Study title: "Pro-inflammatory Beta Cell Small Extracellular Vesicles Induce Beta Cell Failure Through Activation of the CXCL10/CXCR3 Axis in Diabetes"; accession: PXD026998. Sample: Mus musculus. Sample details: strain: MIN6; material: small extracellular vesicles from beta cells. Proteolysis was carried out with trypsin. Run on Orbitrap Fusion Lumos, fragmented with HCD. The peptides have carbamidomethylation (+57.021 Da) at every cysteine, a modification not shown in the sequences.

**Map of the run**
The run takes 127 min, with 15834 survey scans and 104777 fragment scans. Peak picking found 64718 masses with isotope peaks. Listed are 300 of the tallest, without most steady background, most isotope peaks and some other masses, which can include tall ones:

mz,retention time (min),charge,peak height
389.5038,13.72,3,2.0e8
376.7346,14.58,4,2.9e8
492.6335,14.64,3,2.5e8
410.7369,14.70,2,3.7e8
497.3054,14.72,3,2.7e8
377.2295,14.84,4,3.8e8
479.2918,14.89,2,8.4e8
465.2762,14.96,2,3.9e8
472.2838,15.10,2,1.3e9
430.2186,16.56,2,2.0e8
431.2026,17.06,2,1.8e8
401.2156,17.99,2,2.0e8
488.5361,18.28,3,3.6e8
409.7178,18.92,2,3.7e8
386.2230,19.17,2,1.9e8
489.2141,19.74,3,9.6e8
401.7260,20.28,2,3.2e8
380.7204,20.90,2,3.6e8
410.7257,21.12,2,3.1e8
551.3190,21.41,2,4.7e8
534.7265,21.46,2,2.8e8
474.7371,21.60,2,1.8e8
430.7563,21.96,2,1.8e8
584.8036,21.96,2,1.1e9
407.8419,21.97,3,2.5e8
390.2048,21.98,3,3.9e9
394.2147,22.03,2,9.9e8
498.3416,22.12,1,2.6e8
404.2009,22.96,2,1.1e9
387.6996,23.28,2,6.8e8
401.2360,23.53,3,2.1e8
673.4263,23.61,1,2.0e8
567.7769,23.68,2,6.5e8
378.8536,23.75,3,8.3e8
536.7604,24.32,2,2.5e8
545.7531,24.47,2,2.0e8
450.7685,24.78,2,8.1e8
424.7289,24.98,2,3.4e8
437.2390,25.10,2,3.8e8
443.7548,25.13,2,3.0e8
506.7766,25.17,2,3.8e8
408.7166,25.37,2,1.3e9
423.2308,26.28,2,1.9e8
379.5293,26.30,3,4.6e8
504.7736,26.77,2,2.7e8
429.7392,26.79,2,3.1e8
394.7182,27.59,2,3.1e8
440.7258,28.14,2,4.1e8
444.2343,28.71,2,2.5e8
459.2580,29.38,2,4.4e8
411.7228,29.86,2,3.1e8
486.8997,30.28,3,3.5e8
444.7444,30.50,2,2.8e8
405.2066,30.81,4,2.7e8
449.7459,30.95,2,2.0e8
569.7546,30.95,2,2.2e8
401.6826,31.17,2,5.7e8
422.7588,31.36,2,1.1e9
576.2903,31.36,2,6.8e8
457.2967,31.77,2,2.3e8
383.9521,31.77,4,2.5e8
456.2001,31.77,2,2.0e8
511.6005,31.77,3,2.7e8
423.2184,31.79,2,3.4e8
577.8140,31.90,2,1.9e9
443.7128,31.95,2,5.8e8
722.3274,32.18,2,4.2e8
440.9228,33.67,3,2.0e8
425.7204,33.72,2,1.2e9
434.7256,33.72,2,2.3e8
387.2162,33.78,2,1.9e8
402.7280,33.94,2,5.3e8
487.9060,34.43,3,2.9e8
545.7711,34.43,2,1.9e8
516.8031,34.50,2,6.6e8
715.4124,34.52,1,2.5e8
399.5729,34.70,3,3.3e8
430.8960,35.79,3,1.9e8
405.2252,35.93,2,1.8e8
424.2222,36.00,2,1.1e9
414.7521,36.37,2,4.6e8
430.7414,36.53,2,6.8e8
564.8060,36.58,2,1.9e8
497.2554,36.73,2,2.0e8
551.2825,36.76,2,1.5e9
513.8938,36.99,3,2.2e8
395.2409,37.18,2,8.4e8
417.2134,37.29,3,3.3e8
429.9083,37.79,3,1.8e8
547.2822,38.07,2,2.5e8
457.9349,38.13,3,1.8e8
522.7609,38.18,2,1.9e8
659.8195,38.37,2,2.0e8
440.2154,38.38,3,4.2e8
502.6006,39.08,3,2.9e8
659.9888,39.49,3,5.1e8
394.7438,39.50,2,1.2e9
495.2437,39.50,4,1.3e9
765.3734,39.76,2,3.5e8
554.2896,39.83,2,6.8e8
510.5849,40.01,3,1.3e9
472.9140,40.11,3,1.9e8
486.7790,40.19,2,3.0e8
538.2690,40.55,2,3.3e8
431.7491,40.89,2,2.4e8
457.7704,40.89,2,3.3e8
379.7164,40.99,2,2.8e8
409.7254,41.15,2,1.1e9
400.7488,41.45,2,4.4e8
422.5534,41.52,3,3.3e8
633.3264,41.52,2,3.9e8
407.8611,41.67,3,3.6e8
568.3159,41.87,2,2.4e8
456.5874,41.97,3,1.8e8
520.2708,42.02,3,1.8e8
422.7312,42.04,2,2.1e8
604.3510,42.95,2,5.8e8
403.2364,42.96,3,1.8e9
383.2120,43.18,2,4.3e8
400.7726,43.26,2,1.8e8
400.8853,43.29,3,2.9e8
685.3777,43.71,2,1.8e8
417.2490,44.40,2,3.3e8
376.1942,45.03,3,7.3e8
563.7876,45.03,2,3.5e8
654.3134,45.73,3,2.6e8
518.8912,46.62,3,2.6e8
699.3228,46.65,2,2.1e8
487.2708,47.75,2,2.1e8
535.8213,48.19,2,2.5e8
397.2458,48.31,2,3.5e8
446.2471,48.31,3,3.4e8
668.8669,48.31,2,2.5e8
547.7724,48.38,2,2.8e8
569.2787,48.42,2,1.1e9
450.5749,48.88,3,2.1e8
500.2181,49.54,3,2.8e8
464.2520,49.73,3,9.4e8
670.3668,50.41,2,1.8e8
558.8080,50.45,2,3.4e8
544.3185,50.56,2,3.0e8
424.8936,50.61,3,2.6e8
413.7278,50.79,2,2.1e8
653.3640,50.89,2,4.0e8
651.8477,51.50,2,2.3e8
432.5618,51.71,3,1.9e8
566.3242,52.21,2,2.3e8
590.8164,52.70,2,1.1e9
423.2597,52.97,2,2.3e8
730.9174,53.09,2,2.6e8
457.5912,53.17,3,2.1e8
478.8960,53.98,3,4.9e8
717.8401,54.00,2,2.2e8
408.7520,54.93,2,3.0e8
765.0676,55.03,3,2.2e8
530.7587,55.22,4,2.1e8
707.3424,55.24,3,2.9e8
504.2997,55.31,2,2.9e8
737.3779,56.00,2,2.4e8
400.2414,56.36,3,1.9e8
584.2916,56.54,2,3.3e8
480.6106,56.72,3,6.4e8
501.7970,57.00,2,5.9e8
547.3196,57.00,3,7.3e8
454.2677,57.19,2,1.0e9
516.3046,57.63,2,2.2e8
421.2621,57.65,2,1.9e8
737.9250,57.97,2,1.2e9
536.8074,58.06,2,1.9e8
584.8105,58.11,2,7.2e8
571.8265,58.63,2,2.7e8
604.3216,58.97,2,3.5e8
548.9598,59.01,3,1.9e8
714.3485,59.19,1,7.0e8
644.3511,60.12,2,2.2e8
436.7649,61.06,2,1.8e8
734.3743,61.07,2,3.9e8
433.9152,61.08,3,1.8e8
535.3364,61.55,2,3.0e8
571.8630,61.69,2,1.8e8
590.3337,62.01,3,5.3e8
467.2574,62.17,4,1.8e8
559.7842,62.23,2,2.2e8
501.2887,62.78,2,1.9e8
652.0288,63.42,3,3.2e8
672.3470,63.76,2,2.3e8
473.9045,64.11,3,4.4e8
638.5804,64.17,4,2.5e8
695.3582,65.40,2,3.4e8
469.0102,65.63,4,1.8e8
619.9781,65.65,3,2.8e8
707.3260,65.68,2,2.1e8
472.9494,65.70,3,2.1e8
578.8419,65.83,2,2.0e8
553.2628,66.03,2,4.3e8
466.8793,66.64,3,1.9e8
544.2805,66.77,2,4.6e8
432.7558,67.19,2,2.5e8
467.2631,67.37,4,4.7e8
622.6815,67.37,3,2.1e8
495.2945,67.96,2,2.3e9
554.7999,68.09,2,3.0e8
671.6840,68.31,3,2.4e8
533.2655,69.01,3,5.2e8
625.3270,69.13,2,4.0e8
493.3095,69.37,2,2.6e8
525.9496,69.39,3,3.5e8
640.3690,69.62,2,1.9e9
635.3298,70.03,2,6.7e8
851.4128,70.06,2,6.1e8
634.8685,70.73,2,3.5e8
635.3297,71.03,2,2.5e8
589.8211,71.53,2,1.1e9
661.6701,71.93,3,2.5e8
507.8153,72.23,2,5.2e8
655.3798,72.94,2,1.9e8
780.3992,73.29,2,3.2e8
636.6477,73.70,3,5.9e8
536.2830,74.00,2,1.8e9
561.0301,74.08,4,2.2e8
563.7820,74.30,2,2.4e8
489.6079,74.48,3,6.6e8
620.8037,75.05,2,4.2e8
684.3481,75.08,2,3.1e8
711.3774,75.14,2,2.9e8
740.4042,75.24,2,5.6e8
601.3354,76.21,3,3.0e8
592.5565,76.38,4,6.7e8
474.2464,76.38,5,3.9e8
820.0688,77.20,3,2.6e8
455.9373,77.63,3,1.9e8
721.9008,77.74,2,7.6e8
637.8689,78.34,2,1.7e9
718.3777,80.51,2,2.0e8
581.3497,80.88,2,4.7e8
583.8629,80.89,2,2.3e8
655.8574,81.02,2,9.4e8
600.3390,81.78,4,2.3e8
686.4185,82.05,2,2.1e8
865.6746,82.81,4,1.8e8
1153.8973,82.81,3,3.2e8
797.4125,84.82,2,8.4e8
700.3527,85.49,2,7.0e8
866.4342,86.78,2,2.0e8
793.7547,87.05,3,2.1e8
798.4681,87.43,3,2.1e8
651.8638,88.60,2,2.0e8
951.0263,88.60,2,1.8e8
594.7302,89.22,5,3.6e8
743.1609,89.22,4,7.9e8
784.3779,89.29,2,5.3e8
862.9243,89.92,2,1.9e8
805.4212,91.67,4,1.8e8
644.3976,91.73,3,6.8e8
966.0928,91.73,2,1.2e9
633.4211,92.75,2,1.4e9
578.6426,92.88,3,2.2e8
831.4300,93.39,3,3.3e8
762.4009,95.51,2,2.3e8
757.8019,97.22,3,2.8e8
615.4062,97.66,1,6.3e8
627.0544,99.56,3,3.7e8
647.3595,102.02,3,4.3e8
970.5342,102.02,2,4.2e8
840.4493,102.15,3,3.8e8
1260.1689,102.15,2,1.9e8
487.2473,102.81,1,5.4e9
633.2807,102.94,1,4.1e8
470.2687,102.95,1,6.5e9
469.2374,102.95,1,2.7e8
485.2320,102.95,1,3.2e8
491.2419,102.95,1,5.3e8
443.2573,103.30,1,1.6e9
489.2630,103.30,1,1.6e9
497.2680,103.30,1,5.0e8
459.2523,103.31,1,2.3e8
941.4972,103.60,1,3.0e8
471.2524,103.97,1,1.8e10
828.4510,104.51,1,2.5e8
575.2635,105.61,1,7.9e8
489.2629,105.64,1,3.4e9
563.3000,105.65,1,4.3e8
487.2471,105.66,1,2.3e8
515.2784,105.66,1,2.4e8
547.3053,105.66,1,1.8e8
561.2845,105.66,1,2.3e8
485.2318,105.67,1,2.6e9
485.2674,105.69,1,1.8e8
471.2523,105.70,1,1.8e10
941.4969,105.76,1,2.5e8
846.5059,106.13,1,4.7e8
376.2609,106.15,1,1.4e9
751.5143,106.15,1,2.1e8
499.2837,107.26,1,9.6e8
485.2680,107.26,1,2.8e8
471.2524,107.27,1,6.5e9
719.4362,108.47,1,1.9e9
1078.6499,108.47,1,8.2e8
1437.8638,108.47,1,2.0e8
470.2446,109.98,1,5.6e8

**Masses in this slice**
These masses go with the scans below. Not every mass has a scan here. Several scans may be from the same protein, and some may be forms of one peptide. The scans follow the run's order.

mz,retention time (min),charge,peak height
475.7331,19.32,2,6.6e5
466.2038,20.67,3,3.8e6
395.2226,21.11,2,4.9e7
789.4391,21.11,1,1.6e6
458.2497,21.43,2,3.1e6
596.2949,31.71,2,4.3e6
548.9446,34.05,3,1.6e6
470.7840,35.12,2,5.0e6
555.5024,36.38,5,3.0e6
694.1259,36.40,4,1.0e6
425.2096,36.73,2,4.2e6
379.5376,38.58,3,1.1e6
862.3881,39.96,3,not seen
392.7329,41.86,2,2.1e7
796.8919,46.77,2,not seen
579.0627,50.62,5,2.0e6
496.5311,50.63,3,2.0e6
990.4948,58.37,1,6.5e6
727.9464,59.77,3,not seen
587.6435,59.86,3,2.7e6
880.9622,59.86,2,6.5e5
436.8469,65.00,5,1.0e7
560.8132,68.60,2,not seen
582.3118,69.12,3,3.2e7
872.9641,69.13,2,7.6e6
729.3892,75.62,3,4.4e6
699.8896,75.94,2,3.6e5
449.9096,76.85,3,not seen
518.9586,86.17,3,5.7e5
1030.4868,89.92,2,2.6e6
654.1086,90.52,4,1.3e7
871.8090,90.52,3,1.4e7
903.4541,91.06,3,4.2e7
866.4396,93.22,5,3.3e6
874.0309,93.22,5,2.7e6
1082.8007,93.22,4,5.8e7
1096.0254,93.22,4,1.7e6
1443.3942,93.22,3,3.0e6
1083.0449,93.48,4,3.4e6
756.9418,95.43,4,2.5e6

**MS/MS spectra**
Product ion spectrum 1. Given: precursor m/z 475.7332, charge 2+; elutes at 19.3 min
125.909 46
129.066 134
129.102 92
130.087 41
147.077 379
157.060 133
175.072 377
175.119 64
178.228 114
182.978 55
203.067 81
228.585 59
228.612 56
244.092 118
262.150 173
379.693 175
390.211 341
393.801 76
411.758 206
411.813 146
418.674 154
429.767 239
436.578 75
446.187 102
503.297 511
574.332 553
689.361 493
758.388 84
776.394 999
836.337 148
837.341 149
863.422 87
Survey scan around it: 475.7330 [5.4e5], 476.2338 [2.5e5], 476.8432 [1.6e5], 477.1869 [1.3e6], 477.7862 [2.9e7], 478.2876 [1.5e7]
Leading candidate: SSSDALQSR
Certainty: very likely, 85%
Other possibilities: SSSDAQLSR [long shot, 15%]
From: Serine incorporator 5 (Serinc5, Q8BHJ6)
Peaks accounted for (top candidate): y7 776.39, y5 574.33, y4 503.30, y6 689.36, a2 147.08, b2 175.07, y3 390.21, y7-H2O++ 379.69, y2 262.15, b2-H2O 157.06, b3-H2O 244.09, y8 863.42, y7-H2O 758.39, int. SD 203.07, y1 175.12

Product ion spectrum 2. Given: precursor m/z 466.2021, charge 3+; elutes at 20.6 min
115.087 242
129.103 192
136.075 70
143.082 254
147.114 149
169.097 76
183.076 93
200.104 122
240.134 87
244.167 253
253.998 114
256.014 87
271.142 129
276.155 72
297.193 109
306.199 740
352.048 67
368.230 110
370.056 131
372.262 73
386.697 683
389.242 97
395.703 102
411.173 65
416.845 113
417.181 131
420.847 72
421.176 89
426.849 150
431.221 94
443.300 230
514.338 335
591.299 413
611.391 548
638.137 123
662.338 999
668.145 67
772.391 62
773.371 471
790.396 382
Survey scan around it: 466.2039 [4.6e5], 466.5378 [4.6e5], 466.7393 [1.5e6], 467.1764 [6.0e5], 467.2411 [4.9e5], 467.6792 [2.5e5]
Leading candidate: LDCCAGQDSLEK as its M+1 isotope
Certainty: likely, 70%
Other possibilities: EACDESTSQLEK [long shot, 5%]
From: Secernin-1 (Scrn1, Q9CZC8), if the peptide is right
Peaks accounted for (top candidate): y5 591.30, y1-H2O 129.10, y1 147.11, y3 389.24, y2 276.16

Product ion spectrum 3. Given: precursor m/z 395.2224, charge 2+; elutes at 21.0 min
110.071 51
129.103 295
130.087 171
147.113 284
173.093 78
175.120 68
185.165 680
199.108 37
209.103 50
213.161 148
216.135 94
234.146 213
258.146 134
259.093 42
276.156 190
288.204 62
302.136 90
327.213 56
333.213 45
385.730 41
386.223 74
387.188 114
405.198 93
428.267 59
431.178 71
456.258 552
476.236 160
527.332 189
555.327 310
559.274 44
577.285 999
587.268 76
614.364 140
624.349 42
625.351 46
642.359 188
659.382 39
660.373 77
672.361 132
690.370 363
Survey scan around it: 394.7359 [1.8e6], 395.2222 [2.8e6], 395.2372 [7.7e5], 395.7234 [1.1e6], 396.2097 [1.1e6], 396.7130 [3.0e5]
Leading candidate: VLTAEEK
Certainty: near certain, 99%
From: Secretogranin-1 (Chgb, P16014) (or a close relative)
Peaks accounted for: y5 577.29, a2 185.17, y6 690.37, y1-H2O 129.10, y1 147.11, y2 276.16, y1-NH3 130.09, y4 476.24, b2 213.16, y2-H2O 258.15, y6-H2O 672.36, y3-H2O 387.19, y3 405.20, int. TAE 302.14, int. TA 173.09, int. TAEE 431.18, y5-H2O 559.27, int. EE 259.09

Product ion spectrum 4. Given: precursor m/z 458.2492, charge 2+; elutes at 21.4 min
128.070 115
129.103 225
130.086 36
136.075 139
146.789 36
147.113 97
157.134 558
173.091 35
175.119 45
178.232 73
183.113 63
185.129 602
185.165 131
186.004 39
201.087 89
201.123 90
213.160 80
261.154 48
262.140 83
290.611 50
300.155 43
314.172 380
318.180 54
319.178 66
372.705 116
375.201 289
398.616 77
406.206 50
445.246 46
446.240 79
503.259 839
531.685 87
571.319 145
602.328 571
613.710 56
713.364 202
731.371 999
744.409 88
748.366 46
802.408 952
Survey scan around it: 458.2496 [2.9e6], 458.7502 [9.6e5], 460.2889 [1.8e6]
Leading candidate: IAEVGAGGNK
Certainty: near certain, 99%
From: Transcriptional activator protein Pur-alpha (Pura, P42669)
Peaks accounted for: y8 731.37, y9 802.41, y6 503.26, b2 185.13, y7 602.33, a2 157.13, b3 314.17, y4 375.20, y1-H2O 129.10, y8-H2O 713.36, y1 147.11, int. AE 201.09, y5 446.24, y3 318.18, y2 261.15, int. AEV 300.16, y1-NH3 130.09

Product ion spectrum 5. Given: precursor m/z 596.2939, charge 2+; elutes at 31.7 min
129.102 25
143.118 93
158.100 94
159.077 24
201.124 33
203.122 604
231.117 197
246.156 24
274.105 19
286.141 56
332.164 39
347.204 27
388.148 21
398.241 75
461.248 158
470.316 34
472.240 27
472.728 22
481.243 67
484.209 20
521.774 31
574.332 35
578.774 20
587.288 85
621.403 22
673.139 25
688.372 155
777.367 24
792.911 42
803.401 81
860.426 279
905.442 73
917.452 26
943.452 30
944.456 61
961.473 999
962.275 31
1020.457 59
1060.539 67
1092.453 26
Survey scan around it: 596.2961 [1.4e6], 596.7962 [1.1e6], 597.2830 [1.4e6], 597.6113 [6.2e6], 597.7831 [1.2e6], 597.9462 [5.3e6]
Leading candidate: MVTGDNINTAR
Certainty: near certain, 99%
From: Plasma membrane calcium-transporting ATPase 1 (Atp2b1, G5E829) (or a close relative)
Peaks accounted for: y9 961.47, a2 203.12, y8 860.43, b2 231.12, y4 461.25, y6 688.37, p-H2O++ 587.29, y7 803.40, y9++ 481.24, y10 1060.54, y9-NH3 944.46, b3 332.16, y5 574.33, int. VT 201.12, y10-H2O++ 521.77, y9-H2O 943.45, y9-H2O++ 472.24, y3 347.20, int. TG 159.08, y2 246.16, y9-NH3++ 472.73, int. TGDN 388.15, int. TGD 274.11

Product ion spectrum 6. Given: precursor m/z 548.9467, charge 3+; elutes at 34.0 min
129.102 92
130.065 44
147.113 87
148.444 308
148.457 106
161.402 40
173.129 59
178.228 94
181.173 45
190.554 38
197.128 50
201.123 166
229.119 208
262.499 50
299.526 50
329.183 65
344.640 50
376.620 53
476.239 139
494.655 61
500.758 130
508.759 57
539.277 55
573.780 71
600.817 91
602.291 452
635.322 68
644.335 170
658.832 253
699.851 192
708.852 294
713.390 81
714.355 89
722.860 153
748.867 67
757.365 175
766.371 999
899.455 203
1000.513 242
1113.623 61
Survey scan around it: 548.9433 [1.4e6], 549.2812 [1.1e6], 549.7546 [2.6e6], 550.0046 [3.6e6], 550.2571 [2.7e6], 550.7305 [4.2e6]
Leading candidate: IDESSLTGESDHVKK
Certainty: very likely, 90%
From: Plasma membrane calcium-transporting ATPase 1 (Atp2b1, G5E829) (or a close relative)
Peaks accounted for: y14++ 766.37, y13++ 708.85, y9 1000.51, b2 229.12, y8 899.46, y13-H2O++ 699.85, y14-H2O++ 757.37, y12++ 644.34, a2 201.12, y9++ 500.76, y1-H2O 129.10, y11++ 600.82, y1 147.11, y6 713.39, y12-H2O++ 635.32

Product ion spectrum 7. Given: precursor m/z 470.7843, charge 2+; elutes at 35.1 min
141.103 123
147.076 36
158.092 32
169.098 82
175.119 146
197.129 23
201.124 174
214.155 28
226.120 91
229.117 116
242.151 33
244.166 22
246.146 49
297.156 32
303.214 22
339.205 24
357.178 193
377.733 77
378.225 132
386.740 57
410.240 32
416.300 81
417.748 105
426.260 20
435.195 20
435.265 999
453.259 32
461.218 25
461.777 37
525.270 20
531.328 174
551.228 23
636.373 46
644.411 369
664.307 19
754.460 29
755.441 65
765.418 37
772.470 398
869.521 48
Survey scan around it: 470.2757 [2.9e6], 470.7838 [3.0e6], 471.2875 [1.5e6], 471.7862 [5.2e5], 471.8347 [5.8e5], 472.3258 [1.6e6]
Leading candidate: APQLDLKR
Certainty: near certain, 99%
From: Secretogranin-1 (Chgb, P16014)
Peaks accounted for: y7++ 435.27, y6 772.47, y5 644.41, int. QLD 357.18, y4 531.33, int. LD-CO 201.12, y1 175.12, y6-NH3++ 378.23, a2 141.10, int. LD 229.12, int. PQ 226.12, b2 169.10, y3 416.30, y6-H2O++ 377.73, y6-NH3 755.44, y6++ 386.74, y7 869.52, p-H2O++ 461.78, int. QL 242.15, b3 297.16, y1-NH3 158.09, b4 410.24, y6-H2O 754.46, int. QL-CO 214.16, int. PQL 339.21, y2 303.21, b5 525.27, y7-H2O++ 426.26

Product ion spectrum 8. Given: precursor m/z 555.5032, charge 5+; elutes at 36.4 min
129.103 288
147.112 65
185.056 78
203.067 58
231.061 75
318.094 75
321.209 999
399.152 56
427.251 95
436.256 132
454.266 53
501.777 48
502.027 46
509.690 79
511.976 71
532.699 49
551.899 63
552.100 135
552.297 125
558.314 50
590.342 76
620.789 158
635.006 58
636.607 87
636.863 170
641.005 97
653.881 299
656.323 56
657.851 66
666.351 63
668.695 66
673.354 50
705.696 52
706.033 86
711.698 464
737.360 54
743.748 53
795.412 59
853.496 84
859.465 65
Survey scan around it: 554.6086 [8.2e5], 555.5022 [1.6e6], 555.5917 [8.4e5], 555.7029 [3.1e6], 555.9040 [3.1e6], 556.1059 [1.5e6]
Leading candidate: DDSVKPKPEEDVKPVKEPDIRPQK
Certainty: very likely, 90%
From: BRO1 domain-containing protein BROX (Brox, Q8K2Q7)
Peaks accounted for: y5++ 321.21, b19+++ 711.70, y11++ 653.88, y1-H2O 129.10, b11++ 620.79, p-NH3^5 552.10, y11+++ 436.26, p-NH3^5 13C 552.30, b17+++ 641.01, y7++ 427.25, y7 853.50, b2 231.06, b3 318.09, y13+++ 511.98, y17+++ 668.70, y1 147.11, int. PVKEPD 666.35, p-H2O^5 551.90, a2 203.07, b4-H2O 399.15, y19+++ 743.75, int. PVKE 454.27, b18+++ 673.35

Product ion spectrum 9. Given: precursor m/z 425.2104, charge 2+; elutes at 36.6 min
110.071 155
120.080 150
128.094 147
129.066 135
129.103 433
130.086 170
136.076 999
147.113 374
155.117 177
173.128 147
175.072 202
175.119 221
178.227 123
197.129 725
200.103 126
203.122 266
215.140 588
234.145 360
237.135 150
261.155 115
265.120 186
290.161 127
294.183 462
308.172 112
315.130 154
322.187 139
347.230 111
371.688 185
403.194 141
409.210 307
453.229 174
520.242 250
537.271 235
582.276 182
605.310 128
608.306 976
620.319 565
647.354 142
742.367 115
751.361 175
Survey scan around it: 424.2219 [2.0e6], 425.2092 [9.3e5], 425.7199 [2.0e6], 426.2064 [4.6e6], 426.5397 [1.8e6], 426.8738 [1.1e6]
Leading candidate: DSNWISK
Certainty: likely, 75%
From: Transferrin receptor protein 1 (Tfrc, Q62351), if the peptide is right
Peaks accounted for: y1-H2O 129.10, y1 147.11, y2 234.15, a2 175.07, y1-NH3 130.09, y5 647.35, y3 347.23

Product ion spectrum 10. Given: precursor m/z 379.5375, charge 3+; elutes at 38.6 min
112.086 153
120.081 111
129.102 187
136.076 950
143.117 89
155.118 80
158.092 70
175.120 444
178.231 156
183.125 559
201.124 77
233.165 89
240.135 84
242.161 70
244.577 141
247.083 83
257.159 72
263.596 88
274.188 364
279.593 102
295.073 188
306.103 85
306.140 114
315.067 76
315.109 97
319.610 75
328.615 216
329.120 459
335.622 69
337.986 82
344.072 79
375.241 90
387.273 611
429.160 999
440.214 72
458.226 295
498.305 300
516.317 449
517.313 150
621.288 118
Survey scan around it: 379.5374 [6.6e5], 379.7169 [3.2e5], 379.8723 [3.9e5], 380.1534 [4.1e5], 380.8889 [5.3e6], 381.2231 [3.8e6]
Leading candidate: KEEAYELVR
Certainty: near certain, 99%
From: N-alpha-acetyltransferase 15, NatA auxiliary subunit (Naa15, Q80UM3)
Peaks accounted for: Y immonium 136.08, y3 387.27, y4 516.32, y1 175.12, y2 274.19, y4-H2O 498.31, b4 458.23, R-NH3 immonium 112.09, b5 621.29, b2-H2O 240.14, y2-NH3 257.16, b4-H2O 440.21, y1-NH3 158.09

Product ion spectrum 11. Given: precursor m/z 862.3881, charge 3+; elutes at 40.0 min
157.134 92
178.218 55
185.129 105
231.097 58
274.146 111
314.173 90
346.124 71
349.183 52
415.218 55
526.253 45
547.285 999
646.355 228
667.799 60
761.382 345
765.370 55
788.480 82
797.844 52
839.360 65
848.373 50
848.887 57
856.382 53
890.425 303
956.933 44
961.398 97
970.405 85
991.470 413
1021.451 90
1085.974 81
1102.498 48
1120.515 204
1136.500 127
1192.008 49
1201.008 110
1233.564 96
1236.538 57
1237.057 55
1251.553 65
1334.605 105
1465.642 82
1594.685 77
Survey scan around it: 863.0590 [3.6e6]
Leading candidate: LAETEETDKSETMETEDVPTSSR
Certainty: near certain, 99%
From: Transferrin receptor protein 1 (Tfrc, Q62351)
Peaks accounted for: y5 547.29, y9 991.47, y7 761.38, y8 890.43, y6 646.36, y10 1120.52, y20++ 1136.50, y5++ 274.15, y21++ 1201.01, b12 1334.61, b2 185.13, b17-H2O++ 961.40, b11 1233.56, a2 157.13, b3 314.17, y18++ 1021.45, b17++ 970.41, b13 1465.64, y19++ 1085.97, b14 1594.69, int. ETD 346.12, b15-H2O++ 839.36, y11 1251.55, b12++ 667.80, int. ET 231.10, y22++ 1236.54, y15++ 848.89, b4 415.22, p-H2O+++ 856.38, b14++ 797.84, y3 349.18, b15++ 848.37, y21-H2O++ 1192.01, y10-H2O 1102.50, b5-H2O 526.25, y17++ 956.93

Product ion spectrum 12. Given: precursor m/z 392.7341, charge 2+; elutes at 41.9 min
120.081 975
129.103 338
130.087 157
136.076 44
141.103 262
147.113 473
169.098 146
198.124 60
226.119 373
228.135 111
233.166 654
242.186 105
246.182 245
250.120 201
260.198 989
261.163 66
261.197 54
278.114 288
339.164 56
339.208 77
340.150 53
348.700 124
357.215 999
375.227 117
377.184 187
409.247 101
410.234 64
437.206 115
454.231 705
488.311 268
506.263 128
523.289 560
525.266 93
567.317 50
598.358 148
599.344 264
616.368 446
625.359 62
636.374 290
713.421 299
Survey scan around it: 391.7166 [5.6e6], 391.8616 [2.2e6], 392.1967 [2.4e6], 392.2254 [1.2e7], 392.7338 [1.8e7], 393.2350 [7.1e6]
Compared with scan 7, this peptide measures about 156.10 Da lighter. The peaks in common include that scan's b2 and b5. Shifted by that mass: that scan's y2 to 147.11 (y1 here), y3 to 260.20 (y2 here), y4 to 375.23 (y3 here), y5 to 488.31 (y4 here), y6 to 616.37 (y5 here).
Leading candidate: APQLDLK
Certainty: near certain, 99%
From: Secretogranin-1 (Chgb, P16014)
Peaks accounted for: y6++ 357.22, y2 260.20, int. PQLD 454.23, y1 147.11, y5 616.37, int. PQ 226.12, y1-H2O 129.10, y6 713.42, y4 488.31, y5-NH3 599.34, a2 141.10, y1-NH3 130.09, y5-H2O 598.36, b2 169.10, y6-NH3++ 348.70, y3 375.23, y2-H2O 242.19, b5 525.27, int. PQ-CO 198.12, int. PQLDL 567.32

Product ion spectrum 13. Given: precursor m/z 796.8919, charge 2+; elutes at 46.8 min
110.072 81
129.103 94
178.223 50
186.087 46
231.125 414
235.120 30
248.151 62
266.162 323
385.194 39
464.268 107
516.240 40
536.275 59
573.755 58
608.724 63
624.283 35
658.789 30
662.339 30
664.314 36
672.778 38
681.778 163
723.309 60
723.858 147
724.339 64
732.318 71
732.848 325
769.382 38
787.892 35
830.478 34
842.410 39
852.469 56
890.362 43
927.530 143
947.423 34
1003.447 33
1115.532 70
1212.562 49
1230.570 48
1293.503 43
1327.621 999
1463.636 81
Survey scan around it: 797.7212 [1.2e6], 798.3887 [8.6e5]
Leading candidate: KHPDSSVNFAEFSK
Certainty: very likely, 85%
From: High mobility group protein B2 (Hmgb2, P30681)
Peaks accounted for: y12 1327.62, y13++ 732.85, b2 266.16, y1-H2O 129.10, H immonium 110.07, y10 1115.53, y13-NH3++ 724.34, b2-H2O 248.15, b11 1212.56, y11 1230.57, y7 842.41, y12++ 664.31, p-H2O++ 787.89, int. HP 235.12

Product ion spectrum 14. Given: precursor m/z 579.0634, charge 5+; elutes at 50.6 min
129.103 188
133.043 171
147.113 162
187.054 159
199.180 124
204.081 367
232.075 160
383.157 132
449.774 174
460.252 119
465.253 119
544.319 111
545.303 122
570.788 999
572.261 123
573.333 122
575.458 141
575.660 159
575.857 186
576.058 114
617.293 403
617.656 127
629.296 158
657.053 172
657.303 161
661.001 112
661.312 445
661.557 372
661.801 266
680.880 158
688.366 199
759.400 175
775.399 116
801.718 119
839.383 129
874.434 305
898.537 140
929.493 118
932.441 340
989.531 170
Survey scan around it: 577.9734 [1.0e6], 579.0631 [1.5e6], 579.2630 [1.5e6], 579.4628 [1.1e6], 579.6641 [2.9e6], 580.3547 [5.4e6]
Leading candidate: CAEENCFMHHTEKEVTLEDRLDK
Certainty: toss-up, 60%
Peaks accounted for: a2 204.08, y1-H2O 129.10, p-NH3^5 13C 575.86, a1 133.04, y8 989.53, y1 147.11, b2 232.08, p-NH3^5 575.66, p-H2O^5 575.46, y6 775.40, p-NH3^5 13C2 576.06, y16+++ 661.00

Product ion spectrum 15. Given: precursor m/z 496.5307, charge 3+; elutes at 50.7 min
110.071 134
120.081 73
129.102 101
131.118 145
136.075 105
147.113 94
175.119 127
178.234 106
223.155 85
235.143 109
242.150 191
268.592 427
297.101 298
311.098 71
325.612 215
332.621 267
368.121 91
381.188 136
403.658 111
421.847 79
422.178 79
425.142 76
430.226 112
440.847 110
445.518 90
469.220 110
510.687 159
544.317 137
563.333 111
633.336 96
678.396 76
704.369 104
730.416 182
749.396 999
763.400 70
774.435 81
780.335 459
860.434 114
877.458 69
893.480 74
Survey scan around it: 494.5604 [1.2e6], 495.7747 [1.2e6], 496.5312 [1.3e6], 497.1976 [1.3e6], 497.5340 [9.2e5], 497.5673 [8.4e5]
Leading candidate: no confident match

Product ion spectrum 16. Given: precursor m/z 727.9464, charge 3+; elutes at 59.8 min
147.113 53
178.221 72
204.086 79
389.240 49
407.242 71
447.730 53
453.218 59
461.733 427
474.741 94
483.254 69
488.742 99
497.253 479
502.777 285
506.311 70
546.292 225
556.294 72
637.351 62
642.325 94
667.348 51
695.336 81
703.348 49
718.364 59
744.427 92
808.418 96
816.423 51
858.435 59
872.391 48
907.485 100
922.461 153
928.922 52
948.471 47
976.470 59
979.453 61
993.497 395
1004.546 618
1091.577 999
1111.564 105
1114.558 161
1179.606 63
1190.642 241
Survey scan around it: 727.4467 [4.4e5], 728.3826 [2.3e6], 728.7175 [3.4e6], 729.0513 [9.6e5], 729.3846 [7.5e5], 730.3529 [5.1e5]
Leading candidate: no confident match

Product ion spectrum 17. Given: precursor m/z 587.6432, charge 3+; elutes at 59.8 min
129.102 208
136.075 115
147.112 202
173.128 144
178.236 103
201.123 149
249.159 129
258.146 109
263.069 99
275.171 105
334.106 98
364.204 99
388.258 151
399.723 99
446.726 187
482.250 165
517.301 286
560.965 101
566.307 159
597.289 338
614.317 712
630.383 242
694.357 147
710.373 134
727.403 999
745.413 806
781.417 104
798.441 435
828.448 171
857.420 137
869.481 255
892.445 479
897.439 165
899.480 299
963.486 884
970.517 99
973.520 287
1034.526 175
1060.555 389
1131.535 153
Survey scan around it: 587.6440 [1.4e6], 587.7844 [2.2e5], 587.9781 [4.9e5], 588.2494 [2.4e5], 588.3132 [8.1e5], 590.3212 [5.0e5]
Leading candidate: KELENLAAM(ox)DLELQK
Certainty: near certain, 99%
From: Secretogranin-1 (Chgb, P16014)
Peaks accounted for: b6 727.40, y8 963.49, y6 745.41, b5 614.32, y7 892.45, b7 798.44, b5-NH3 597.29, y4 517.30, b8 869.48, y5 630.38, y1-H2O 129.10, y1 147.11, y7++ 446.73, y9 1034.53, y7-CH4SO 828.45, y8++ 482.25, p-CH4SO+++ 566.31, b10 1131.54, y3 388.26, b6-NH3 710.37, b2 258.15, y2 275.17, b7-NH3 781.42, int. M(ox)D 263.07, b7++ 399.72, b6++ 364.20, int. AM(ox)D 334.11

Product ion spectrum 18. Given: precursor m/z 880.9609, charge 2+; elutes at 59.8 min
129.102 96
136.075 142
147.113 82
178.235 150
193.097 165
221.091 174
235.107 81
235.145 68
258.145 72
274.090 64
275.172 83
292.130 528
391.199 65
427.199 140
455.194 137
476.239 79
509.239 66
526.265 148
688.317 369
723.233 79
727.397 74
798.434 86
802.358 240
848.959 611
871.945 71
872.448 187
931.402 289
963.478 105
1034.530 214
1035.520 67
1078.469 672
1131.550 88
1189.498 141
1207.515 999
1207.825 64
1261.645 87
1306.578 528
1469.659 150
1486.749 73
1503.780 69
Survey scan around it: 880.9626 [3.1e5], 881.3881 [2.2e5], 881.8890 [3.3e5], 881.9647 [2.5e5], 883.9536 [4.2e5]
Same neutral mass as scan 17, at another charge and at about the same time. The peaks in common include that scan's b2, b6, b7, b10, y1, y2, y8 and y9.
Leading candidate: KELENLAAM(ox)DLELQK
Certainty: near certain, 99%
From: Secretogranin-1 (Chgb, P16014)
Peaks accounted for: p-CH4SO++ 848.96, y9 1034.53, p-NH3++ 872.45, y8 963.48, y1-H2O 129.10, b10 1131.55, y11 1261.65, b7 798.43, y2 275.17, y1 147.11, b6 727.40, b13 1486.75, b2 258.15, p-H2O++ 871.95, y13 1503.78

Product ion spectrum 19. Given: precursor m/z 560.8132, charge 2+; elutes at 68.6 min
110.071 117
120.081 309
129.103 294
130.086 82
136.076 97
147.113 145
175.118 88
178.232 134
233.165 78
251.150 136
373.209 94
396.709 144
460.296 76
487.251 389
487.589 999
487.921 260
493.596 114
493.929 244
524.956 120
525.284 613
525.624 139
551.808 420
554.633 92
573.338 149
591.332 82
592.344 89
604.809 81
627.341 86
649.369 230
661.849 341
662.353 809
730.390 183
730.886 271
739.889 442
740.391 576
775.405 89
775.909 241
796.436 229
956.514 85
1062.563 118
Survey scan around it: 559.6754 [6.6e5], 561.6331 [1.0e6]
Leading candidate: QPVFGANFIK
Certainty: very likely, 85%
From: WW domain-binding protein 2 (Wbp2, P97765)
Peaks accounted for: p-H2O++ 551.81, F immonium 120.08, y1-H2O 129.10, y6 649.37, y7 796.44, y1 147.11, y5 592.34, b9-H2O 956.51, y1-NH3 130.09

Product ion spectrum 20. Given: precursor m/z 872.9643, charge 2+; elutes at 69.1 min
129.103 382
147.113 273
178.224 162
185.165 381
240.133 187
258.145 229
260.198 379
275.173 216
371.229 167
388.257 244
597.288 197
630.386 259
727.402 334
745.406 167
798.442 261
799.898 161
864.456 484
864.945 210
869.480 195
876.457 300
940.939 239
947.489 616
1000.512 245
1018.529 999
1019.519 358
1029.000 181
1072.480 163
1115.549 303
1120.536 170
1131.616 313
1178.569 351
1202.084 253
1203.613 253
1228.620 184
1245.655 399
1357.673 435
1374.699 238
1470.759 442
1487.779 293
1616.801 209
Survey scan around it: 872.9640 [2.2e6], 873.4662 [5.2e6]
Against scan 18, this peptide measures about 15.99 Da lighter. Recurring here: scan 18's b2, b6, b7, y1 and y2. Shifted by that mass: scan 18's b10 to 1115.55, b13 to 1470.76, y8 to 947.49, y9 to 1018.53, y11 to 1245.66.
Leading candidate: KELENLAAMDLELQK
Certainty: near certain, 99%
From: Secretogranin-1 (Chgb, P16014)
Peaks accounted for: y9 1018.53, y8 947.49, p-NH3++ 864.46, b13 1470.76, b12 1357.67, y11 1245.66, y1-H2O 129.10, b6 727.40, y10 1131.62, b10 1115.55, y7 876.46, y13 1487.78, y1 147.11, b7 798.44, y5 630.39, b9 1000.51, y3 388.26, y12 1374.70, b2 258.15, y2 275.17, y14 1616.80, b5-NH3 597.29, b8 869.48, b2-H2O 240.13, b11 1228.62, y6 745.41, b3 371.23, b14++ 799.90

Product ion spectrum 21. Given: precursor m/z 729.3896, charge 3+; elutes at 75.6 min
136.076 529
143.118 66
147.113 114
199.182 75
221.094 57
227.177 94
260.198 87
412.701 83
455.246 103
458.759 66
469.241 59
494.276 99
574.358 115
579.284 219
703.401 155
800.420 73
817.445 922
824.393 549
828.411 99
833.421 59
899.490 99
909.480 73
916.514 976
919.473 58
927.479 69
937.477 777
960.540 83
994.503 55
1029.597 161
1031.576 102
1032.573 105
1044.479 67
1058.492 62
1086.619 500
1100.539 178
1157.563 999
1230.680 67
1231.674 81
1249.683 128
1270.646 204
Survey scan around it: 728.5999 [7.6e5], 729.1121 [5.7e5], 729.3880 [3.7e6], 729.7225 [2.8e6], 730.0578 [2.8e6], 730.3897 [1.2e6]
Leading candidate: VGSHITGGDIYGIVNENSLIK
Certainty: near certain, 99%
From: V-type proton ATPase catalytic subunit A (Atp6v1a, P50516)
Peaks accounted for: b12 1157.56, y8 916.51, y7 817.45, b10 937.48, b9 824.39, Y immonium 136.08, y10 1086.62, b12++ 579.28, b13 1270.65, b11 1100.54, y9 1029.60, y6 703.40, y11 1249.68, y5 574.36, y1 147.11, b5 494.28, y8-NH3 899.49, int. LI 227.18, y2 260.20, b9++ 412.70, y11-H2O 1231.67, int. LI-CO 199.18, y7-NH3 800.42, a10 909.48, y8++ 458.76, b10++ 469.24, b10-H2O 919.47, int. YG 221.09

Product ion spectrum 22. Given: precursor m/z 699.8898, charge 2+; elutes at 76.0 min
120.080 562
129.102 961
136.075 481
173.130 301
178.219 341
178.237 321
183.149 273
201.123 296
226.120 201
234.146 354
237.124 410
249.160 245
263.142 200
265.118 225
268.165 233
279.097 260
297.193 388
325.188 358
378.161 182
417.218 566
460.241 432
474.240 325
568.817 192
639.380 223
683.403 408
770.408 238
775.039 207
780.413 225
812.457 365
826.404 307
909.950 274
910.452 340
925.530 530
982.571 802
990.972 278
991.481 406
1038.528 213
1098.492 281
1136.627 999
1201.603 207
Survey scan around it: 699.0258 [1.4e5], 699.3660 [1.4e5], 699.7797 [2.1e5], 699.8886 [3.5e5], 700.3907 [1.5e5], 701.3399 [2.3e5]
Leading candidate: TGKPLSVELGPGIM
Certainty: likely, 80%
From: V-type proton ATPase catalytic subunit A (Atp6v1a, P50516), if the peptide is right
Peaks accounted for: b12 1136.63, b10 982.57, y4 417.22, b9 925.53, b7 683.40, b8 812.46, int. LGPG 325.19, y5 474.24, int. LGP 268.17, y2 263.14, b12++ 568.82

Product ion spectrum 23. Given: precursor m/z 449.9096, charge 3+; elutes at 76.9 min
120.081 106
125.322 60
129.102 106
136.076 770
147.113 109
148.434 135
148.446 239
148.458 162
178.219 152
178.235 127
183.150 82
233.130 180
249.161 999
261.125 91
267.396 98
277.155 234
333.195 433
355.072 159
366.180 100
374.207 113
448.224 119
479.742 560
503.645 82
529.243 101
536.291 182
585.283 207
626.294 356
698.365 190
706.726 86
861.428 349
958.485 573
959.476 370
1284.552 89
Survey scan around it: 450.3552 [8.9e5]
Leading candidate: IYLPYLHDWK
Certainty: near certain, 99%
From: Tumor susceptibility gene 101 protein (Tsg101, Q61187)
Peaks accounted for: a2 249.16, Y immonium 136.08, y7 958.49, y7++ 479.74, y2 333.20, int. PYLHD 626.29, y6 861.43, b2 277.16, y4 585.28, y5 698.37, y8++ 536.29, int. PY-CO 233.13, y3 448.22, int. YLP 374.21, y1 147.11, y1-H2O 129.10, int. YLHD 529.24, int. LHD 366.18, int. PY 261.13

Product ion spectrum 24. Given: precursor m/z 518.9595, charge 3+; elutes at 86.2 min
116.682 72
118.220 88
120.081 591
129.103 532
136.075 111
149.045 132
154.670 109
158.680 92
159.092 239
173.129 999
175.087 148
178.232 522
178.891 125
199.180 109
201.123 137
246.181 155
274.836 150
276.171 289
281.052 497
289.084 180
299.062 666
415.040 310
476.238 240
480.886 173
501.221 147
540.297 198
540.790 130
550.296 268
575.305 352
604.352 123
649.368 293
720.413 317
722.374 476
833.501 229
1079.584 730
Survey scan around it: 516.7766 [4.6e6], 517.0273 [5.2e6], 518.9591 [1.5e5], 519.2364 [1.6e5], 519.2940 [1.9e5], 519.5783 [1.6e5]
Leading candidate: SIFKPFIFVDDVK
Certainty: near certain, 99%
From: Secernin-1 (Scrn1, Q9CZC8)
Peaks accounted for: a2 173.13, y9 1079.58, F immonium 120.08, y1-H2O 129.10, y6 722.37, y5 575.31, b6 720.41, int. FK 276.17, y4 476.24, b7 833.50, y9++ 540.30, y2 246.18, b2 201.12, y10++ 604.35

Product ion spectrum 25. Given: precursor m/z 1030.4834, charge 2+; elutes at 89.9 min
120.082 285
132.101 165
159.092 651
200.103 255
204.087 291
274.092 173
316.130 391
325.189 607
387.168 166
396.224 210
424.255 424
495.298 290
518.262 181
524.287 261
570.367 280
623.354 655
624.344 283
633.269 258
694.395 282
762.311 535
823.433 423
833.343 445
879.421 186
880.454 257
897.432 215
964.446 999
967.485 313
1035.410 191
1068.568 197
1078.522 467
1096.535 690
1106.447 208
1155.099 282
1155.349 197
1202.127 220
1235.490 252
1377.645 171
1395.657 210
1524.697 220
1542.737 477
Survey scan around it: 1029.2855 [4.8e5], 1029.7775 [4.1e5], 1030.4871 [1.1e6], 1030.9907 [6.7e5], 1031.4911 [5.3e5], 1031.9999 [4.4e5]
Leading candidate: AQPVQVAEGSEPDSFWEAL
Certainty: near certain, 99%
Peaks accounted for: y8 964.45, b11 1096.54, b6 623.35, W immonium 159.09, int. QPV 325.19, int. PDSFWE 762.31, b15 1542.74, b11-H2O 1078.52, int. PVQV 424.26, b8 823.43, int. WE 316.13, b10 967.49, int. PVQVA 495.30, F immonium 120.08, b7 694.40, b5 524.29, int. PDSFW 633.27, b9 880.45, b2 200.10, b15-H2O 1524.70, b14 1395.66, b4 396.22, y4 518.26, b14-H2O 1377.65, int. WEA 387.17, y1 132.10

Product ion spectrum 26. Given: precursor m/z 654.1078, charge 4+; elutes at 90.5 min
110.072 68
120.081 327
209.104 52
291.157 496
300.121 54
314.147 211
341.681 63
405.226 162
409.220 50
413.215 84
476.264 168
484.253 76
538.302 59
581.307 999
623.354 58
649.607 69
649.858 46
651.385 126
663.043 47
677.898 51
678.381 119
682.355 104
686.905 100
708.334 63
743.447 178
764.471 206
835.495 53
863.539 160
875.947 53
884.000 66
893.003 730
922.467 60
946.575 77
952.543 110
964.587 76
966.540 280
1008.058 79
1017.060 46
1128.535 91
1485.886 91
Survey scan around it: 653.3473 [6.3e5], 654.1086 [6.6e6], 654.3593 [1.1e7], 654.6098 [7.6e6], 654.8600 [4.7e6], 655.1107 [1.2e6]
Leading candidate: LLSHSLLVTLASHLPSDFTPAVHAS
Certainty: near certain, 99%
Peaks accounted for: y6 581.31, b17++ 893.00, y6++ 291.16, F immonium 120.08, b18++ 966.54, y3 314.15, b7 764.47, b14++ 743.45, int. PAVHA 476.26, int. PAVH 405.23, b8 863.54, b6 651.39, b19+++ 678.38, y7 682.36, b13++ 686.91, b14 1485.89, y11 1128.54, y4 413.22, b19-H2O++ 1008.06, b9-H2O 946.58, y5 484.25, b9 964.59, p-H2O++++ 649.61, H immonium 110.07, b17-H2O++ 884.00, y7++ 341.68, b5 538.30, int. PSD 300.12, b16++ 835.50, y17++ 875.95, int. HA 209.10, b13-H2O++ 677.90, int. LASH 409.22, p-NH3++++ 649.86, b19++ 1017.06

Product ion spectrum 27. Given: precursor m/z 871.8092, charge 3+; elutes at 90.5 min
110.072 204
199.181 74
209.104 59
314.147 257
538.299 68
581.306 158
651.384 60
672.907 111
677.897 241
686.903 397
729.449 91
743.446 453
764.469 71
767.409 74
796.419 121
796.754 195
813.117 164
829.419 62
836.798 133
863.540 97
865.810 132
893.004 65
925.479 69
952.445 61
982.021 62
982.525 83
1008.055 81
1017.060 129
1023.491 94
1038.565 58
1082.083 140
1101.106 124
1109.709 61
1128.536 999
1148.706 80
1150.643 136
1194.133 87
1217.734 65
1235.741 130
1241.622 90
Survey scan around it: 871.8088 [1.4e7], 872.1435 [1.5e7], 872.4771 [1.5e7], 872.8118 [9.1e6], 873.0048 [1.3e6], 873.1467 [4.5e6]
The same neutral mass as scan 26, at another charge and at about the same time. The peaks in common include scan 26's b8, b13++, b14++, b17++, b19++, y3, y6 and y11.
Leading candidate: LLSHSLLVTLASHLPSDFTPAVHAS
Certainty: near certain, 99%
Peaks accounted for: y11 1128.54, b14++ 743.45, b13++ 686.90, y3 314.15, b13-H2O++ 677.90, H immonium 110.07, y23+++ 13C 796.75, y6 581.31, y21++ 1082.08, b22++ 1150.64, p-H2O+++ 865.81, b12 1235.74, b19++ 1017.06, b21++ 1101.11, y23+++ 796.42, b8 863.54, y12 1241.62, y23++ 1194.13, y19++ 13C 982.53, b19-H2O++ 1008.06, b11 1148.71, a2 199.18, y22+++ 767.41, b7 764.47, y18++ 925.48, b5 538.30, b12-H2O 1217.73, b17++ 893.00, y8 829.42, y19++ 982.02, b6 651.38, int. HA 209.10, y20++ 1038.57

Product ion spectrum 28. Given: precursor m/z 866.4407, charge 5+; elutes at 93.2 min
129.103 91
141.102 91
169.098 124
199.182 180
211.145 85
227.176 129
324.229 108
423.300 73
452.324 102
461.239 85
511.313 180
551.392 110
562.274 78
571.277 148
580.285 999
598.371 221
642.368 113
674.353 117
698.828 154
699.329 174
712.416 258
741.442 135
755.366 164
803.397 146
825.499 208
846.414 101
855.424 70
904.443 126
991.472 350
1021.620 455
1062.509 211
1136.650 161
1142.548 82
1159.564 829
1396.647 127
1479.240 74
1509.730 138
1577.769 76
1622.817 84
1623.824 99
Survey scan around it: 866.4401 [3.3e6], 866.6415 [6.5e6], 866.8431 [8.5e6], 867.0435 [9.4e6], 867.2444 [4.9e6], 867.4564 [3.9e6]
Leading candidate: ILDDLSPHDQFDLISFSSEATTWKPLLVPASTENVNEAK
Certainty: very likely, 90%
Peaks accounted for: y11++ 580.29, y11 1159.56, y9 991.47, y10 1062.51, a2 199.18, b12++ 13C 699.33, b13++ 755.37, b12++ 698.83, y11-H2O++ 571.28, y7 803.40, b13 1509.73, b2 227.18, b12 1396.65, y8 904.44, int. PA 169.10, y6 674.35, int. PLL 324.23, int. KPLL 452.32, b15-H2O++ 846.41, b14 13C 1623.82, int. PA-CO 141.10, y1-H2O 129.10, int. PL 211.15, y4 461.24, b14 1622.82, y11-NH3 1142.55, b26++ 1479.24, int. PLLV 423.30, b15++ 855.42

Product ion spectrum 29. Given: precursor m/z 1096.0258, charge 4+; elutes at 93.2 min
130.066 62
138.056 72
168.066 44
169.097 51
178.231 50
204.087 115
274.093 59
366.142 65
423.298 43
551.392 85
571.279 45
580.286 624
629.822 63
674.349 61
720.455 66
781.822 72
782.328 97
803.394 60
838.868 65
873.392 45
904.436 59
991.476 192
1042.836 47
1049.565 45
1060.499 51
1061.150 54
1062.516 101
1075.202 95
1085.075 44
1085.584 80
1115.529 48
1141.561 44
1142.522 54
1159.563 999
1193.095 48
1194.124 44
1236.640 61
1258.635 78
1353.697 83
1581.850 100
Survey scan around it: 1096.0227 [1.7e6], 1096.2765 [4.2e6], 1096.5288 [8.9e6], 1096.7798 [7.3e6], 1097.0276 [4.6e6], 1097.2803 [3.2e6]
Leading candidate: ILDDLSPHDQFDLISFSSEATTWKPLLVPASTENVNEAK with an iron(III) ion in place of three protons (+52.911 Da); the site is not settled
Certainty: toss-up, 40%
Peaks accounted for: y11 1159.56, y11++ 580.29, y9 991.48, y10 1062.52, y15 1581.85, b13++ 13C 782.33, y25++ 1353.70, y20++ 13C 1085.58, y12 1258.64, b13++ 781.82, y12++ 629.82, y23++ 1236.64, y6 674.35, y7 803.39, y8 904.44, y11-NH3 1142.52, int. PA 169.10, y11-H2O++ 571.28, y19++ 1049.57, y11-H2O 1141.56, y20++ 1085.08, int. PLLV 423.30

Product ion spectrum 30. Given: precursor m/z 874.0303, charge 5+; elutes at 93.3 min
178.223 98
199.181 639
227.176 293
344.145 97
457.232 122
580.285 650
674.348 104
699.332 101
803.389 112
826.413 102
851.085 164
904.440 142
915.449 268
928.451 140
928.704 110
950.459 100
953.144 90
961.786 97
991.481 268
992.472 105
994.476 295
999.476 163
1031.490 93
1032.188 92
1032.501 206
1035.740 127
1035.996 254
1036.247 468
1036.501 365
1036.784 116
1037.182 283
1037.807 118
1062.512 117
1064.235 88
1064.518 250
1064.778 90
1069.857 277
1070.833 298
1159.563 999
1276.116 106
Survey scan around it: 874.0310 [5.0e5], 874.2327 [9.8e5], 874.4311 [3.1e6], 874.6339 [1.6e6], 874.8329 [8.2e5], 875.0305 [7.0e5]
Leading candidate: ILDDLSPHDQFDLISFSSEATTWKPLLVPASTENVNEAK, carrying a calcium ion in place of two protons (+37.947 Da) at an undetermined site
Certainty: toss-up, 40%
Peaks accounted for: y11 1159.56, y11++ 580.29, a2 199.18, b2 227.18, b28+++ 1069.86, y9 991.48, y25+++ 915.45, y8 904.44, b4 457.23, y10 1062.51, y7 803.39, y6 674.35, int. LDD 344.15, y26+++ 953.14

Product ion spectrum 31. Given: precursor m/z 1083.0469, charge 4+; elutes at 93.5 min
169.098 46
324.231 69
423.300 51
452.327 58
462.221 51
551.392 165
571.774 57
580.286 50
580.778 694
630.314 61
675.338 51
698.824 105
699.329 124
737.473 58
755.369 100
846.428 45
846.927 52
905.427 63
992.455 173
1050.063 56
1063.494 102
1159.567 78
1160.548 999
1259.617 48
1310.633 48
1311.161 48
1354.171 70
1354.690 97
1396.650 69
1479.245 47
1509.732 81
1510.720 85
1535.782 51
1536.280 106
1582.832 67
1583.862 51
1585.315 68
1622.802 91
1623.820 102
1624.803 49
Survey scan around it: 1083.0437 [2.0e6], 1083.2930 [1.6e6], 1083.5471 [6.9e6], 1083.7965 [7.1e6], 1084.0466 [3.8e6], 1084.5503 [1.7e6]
Compared with scan 28, the neutral mass is about 0.99 Da heavier. Recurring here: that scan's b12, b12++, b13, b13++, b14 and b26++. Moved by the same mass: that scan's y4 to 462.22, y6 to 675.34, y8 to 905.43, y9 to 992.46, y10 to 1063.49.
Leading candidate: ILDDLSPHDQFDLISFSSEATTWKPLLVPASTENVN(deam)EAK
Certainty: likely, 75%
Other possibilities: ILDDLSPHDQFDLISFSSEATTWKPLLVPASTEN(deam)VNEAK [long shot, 5%]
Peaks accounted for (top candidate): y11 1160.55, y11++ 580.78, y9 992.46, b12++ 13C 699.33, b27++ 13C 1536.28, b12++ 698.82, y10 1063.49, b13++ 755.37, y13-H2O 1354.69, b14 1622.80, b13 1509.73, y25++ 1354.17, int. PLL 324.23, b12 1396.65, b28++ 1585.32, y15 1582.83, y8 905.43, y12++ 630.31, int. KPLL 452.33, y11-H2O++ 571.77, y19++ 1050.06, b15-H2O++ 13C 846.93, y6 675.34, y4 462.22, int. PLLV 423.30, b27++ 1535.78, y12 1259.62, b26++ 1479.25, int. PA 169.10, b15-H2O++ 846.43

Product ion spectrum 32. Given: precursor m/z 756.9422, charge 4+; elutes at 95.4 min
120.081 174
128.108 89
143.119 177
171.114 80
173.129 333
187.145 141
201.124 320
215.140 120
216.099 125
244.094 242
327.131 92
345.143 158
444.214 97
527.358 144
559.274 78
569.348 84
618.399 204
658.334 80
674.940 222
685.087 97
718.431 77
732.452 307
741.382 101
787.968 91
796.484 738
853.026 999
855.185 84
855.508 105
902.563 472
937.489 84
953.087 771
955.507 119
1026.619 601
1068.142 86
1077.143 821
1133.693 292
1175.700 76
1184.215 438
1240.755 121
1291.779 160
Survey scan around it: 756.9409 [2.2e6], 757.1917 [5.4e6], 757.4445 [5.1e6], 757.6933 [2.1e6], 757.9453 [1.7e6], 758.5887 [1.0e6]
Leading candidate: VTNETLTLTFTVLQDIPVRDLKPAIVK
Certainty: near certain, 99%
Peaks accounted for: y15++ 853.03, y19++ 1077.14, y17++ 953.09, y14++ 796.48, y18++ 1026.62, y16++ 902.56, y21++ 1184.22, a2 173.13, b2 201.12, y13++ 732.45, y20++ 1133.69, int. NE 244.09, y12++ 674.94, y11++ 618.40, F immonium 120.08, int. TNE 345.14, y5 527.36, int. TL-CO 187.15, int. TN 216.10, y22++ 1240.76, int. TL 215.14, b9-H2O 955.51, b7-H2O 741.38, b4 444.21, int. TNE-H2O 327.13, y14-NH3++ 787.97, y19-H2O++ 1068.14, y19+++ 718.43, y21-NH3++ 1175.70

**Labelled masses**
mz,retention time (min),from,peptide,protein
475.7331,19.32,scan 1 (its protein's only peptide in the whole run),SSSDALQSR,Serinc5 (rests on one peptide)
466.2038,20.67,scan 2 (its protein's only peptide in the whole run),LDCCAGQDSLEK as its M+1 isotope (uncertain),"Scrn1, if the peptide is right (rests on one peptide)"
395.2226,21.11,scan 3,VLTAEEK,Chgb (or a close relative)
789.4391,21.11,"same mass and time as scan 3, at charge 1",VLTAEEK,Chgb (or a close relative)
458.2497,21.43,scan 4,IAEVGAGGNK,Pura
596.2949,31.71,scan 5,MVTGDNINTAR,Atp2b1 (or a close relative)
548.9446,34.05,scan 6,IDESSLTGESDHVKK,Atp2b1 (or a close relative)
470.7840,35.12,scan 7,APQLDLKR,Chgb
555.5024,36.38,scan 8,DDSVKPKPEEDVKPVKEPDIRPQK,Brox
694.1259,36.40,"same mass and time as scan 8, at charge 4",DDSVKPKPEEDVKPVKEPDIRPQK,Brox
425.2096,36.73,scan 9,DSNWISK (uncertain),"Tfrc, if the peptide is right"
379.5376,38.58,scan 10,KEEAYELVR,Naa15
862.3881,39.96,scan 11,LAETEETDKSETMETEDVPTSSR,Tfrc
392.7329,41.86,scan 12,APQLDLK,Chgb
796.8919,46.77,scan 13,KHPDSSVNFAEFSK,Hmgb2
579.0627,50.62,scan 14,CAEENCFMHHTEKEVTLEDRLDK (uncertain),-
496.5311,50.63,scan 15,unassigned,-
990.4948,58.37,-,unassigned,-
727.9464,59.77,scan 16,unassigned,-
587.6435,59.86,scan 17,KELENLAAM(ox)DLELQK,Chgb
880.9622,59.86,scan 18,KELENLAAM(ox)DLELQK,Chgb
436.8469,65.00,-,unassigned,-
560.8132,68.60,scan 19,QPVFGANFIK,Wbp2
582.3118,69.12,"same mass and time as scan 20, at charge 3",KELENLAAMDLELQK,Chgb
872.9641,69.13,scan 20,KELENLAAMDLELQK,Chgb
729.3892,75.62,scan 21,VGSHITGGDIYGIVNENSLIK,Atp6v1a
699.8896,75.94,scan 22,TGKPLSVELGPGIM (uncertain),"Atp6v1a, if the peptide is right"
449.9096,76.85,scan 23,IYLPYLHDWK,Tsg101
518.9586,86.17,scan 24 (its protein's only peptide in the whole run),SIFKPFIFVDDVK,Scrn1 (rests on one peptide)
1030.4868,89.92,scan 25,AQPVQVAEGSEPDSFWEAL,-
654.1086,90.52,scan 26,LLSHSLLVTLASHLPSDFTPAVHAS,-
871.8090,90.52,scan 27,LLSHSLLVTLASHLPSDFTPAVHAS,-
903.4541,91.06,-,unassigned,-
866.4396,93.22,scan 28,ILDDLSPHDQFDLISFSSEATTWKPLLVPASTENVNEAK,-
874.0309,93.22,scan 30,ILDDLSPHDQFDLISFSSEATTWKPLLVPASTENVNEAK with a calcium ion in place of two protons (+37.947 Da); the site is not settled (only a guess),-
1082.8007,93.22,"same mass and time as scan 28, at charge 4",ILDDLSPHDQFDLISFSSEATTWKPLLVPASTENVNEAK,-
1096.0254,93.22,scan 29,"ILDDLSPHDQFDLISFSSEATTWKPLLVPASTENVNEAK, carrying an iron(III) ion in place of three protons (+52.911 Da) at an undetermined site (only a guess)",-
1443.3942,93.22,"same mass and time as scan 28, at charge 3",ILDDLSPHDQFDLISFSSEATTWKPLLVPASTENVNEAK,-
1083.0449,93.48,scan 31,ILDDLSPHDQFDLISFSSEATTWKPLLVPASTENVN(deam)EAK (site uncertain),-
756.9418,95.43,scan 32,VTNETLTLTFTVLQDIPVRDLKPAIVK,-

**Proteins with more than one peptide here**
- Scans 3, 7, 12, 17, 18 and 20: 4 peptides of Secretogranin-1 (Chgb, P16014). These scans cover residues 592-599 and 647-668 of its 677 residues. 1 of the peptides could also come from a close relative.
- Scans 5 and 6: 2 peptides of Plasma membrane calcium-transporting ATPase 1 (Atp2b1, G5E829). These scans cover residues 238-252 and 706-716 of its 1220 residues. Each could also come from a close relative.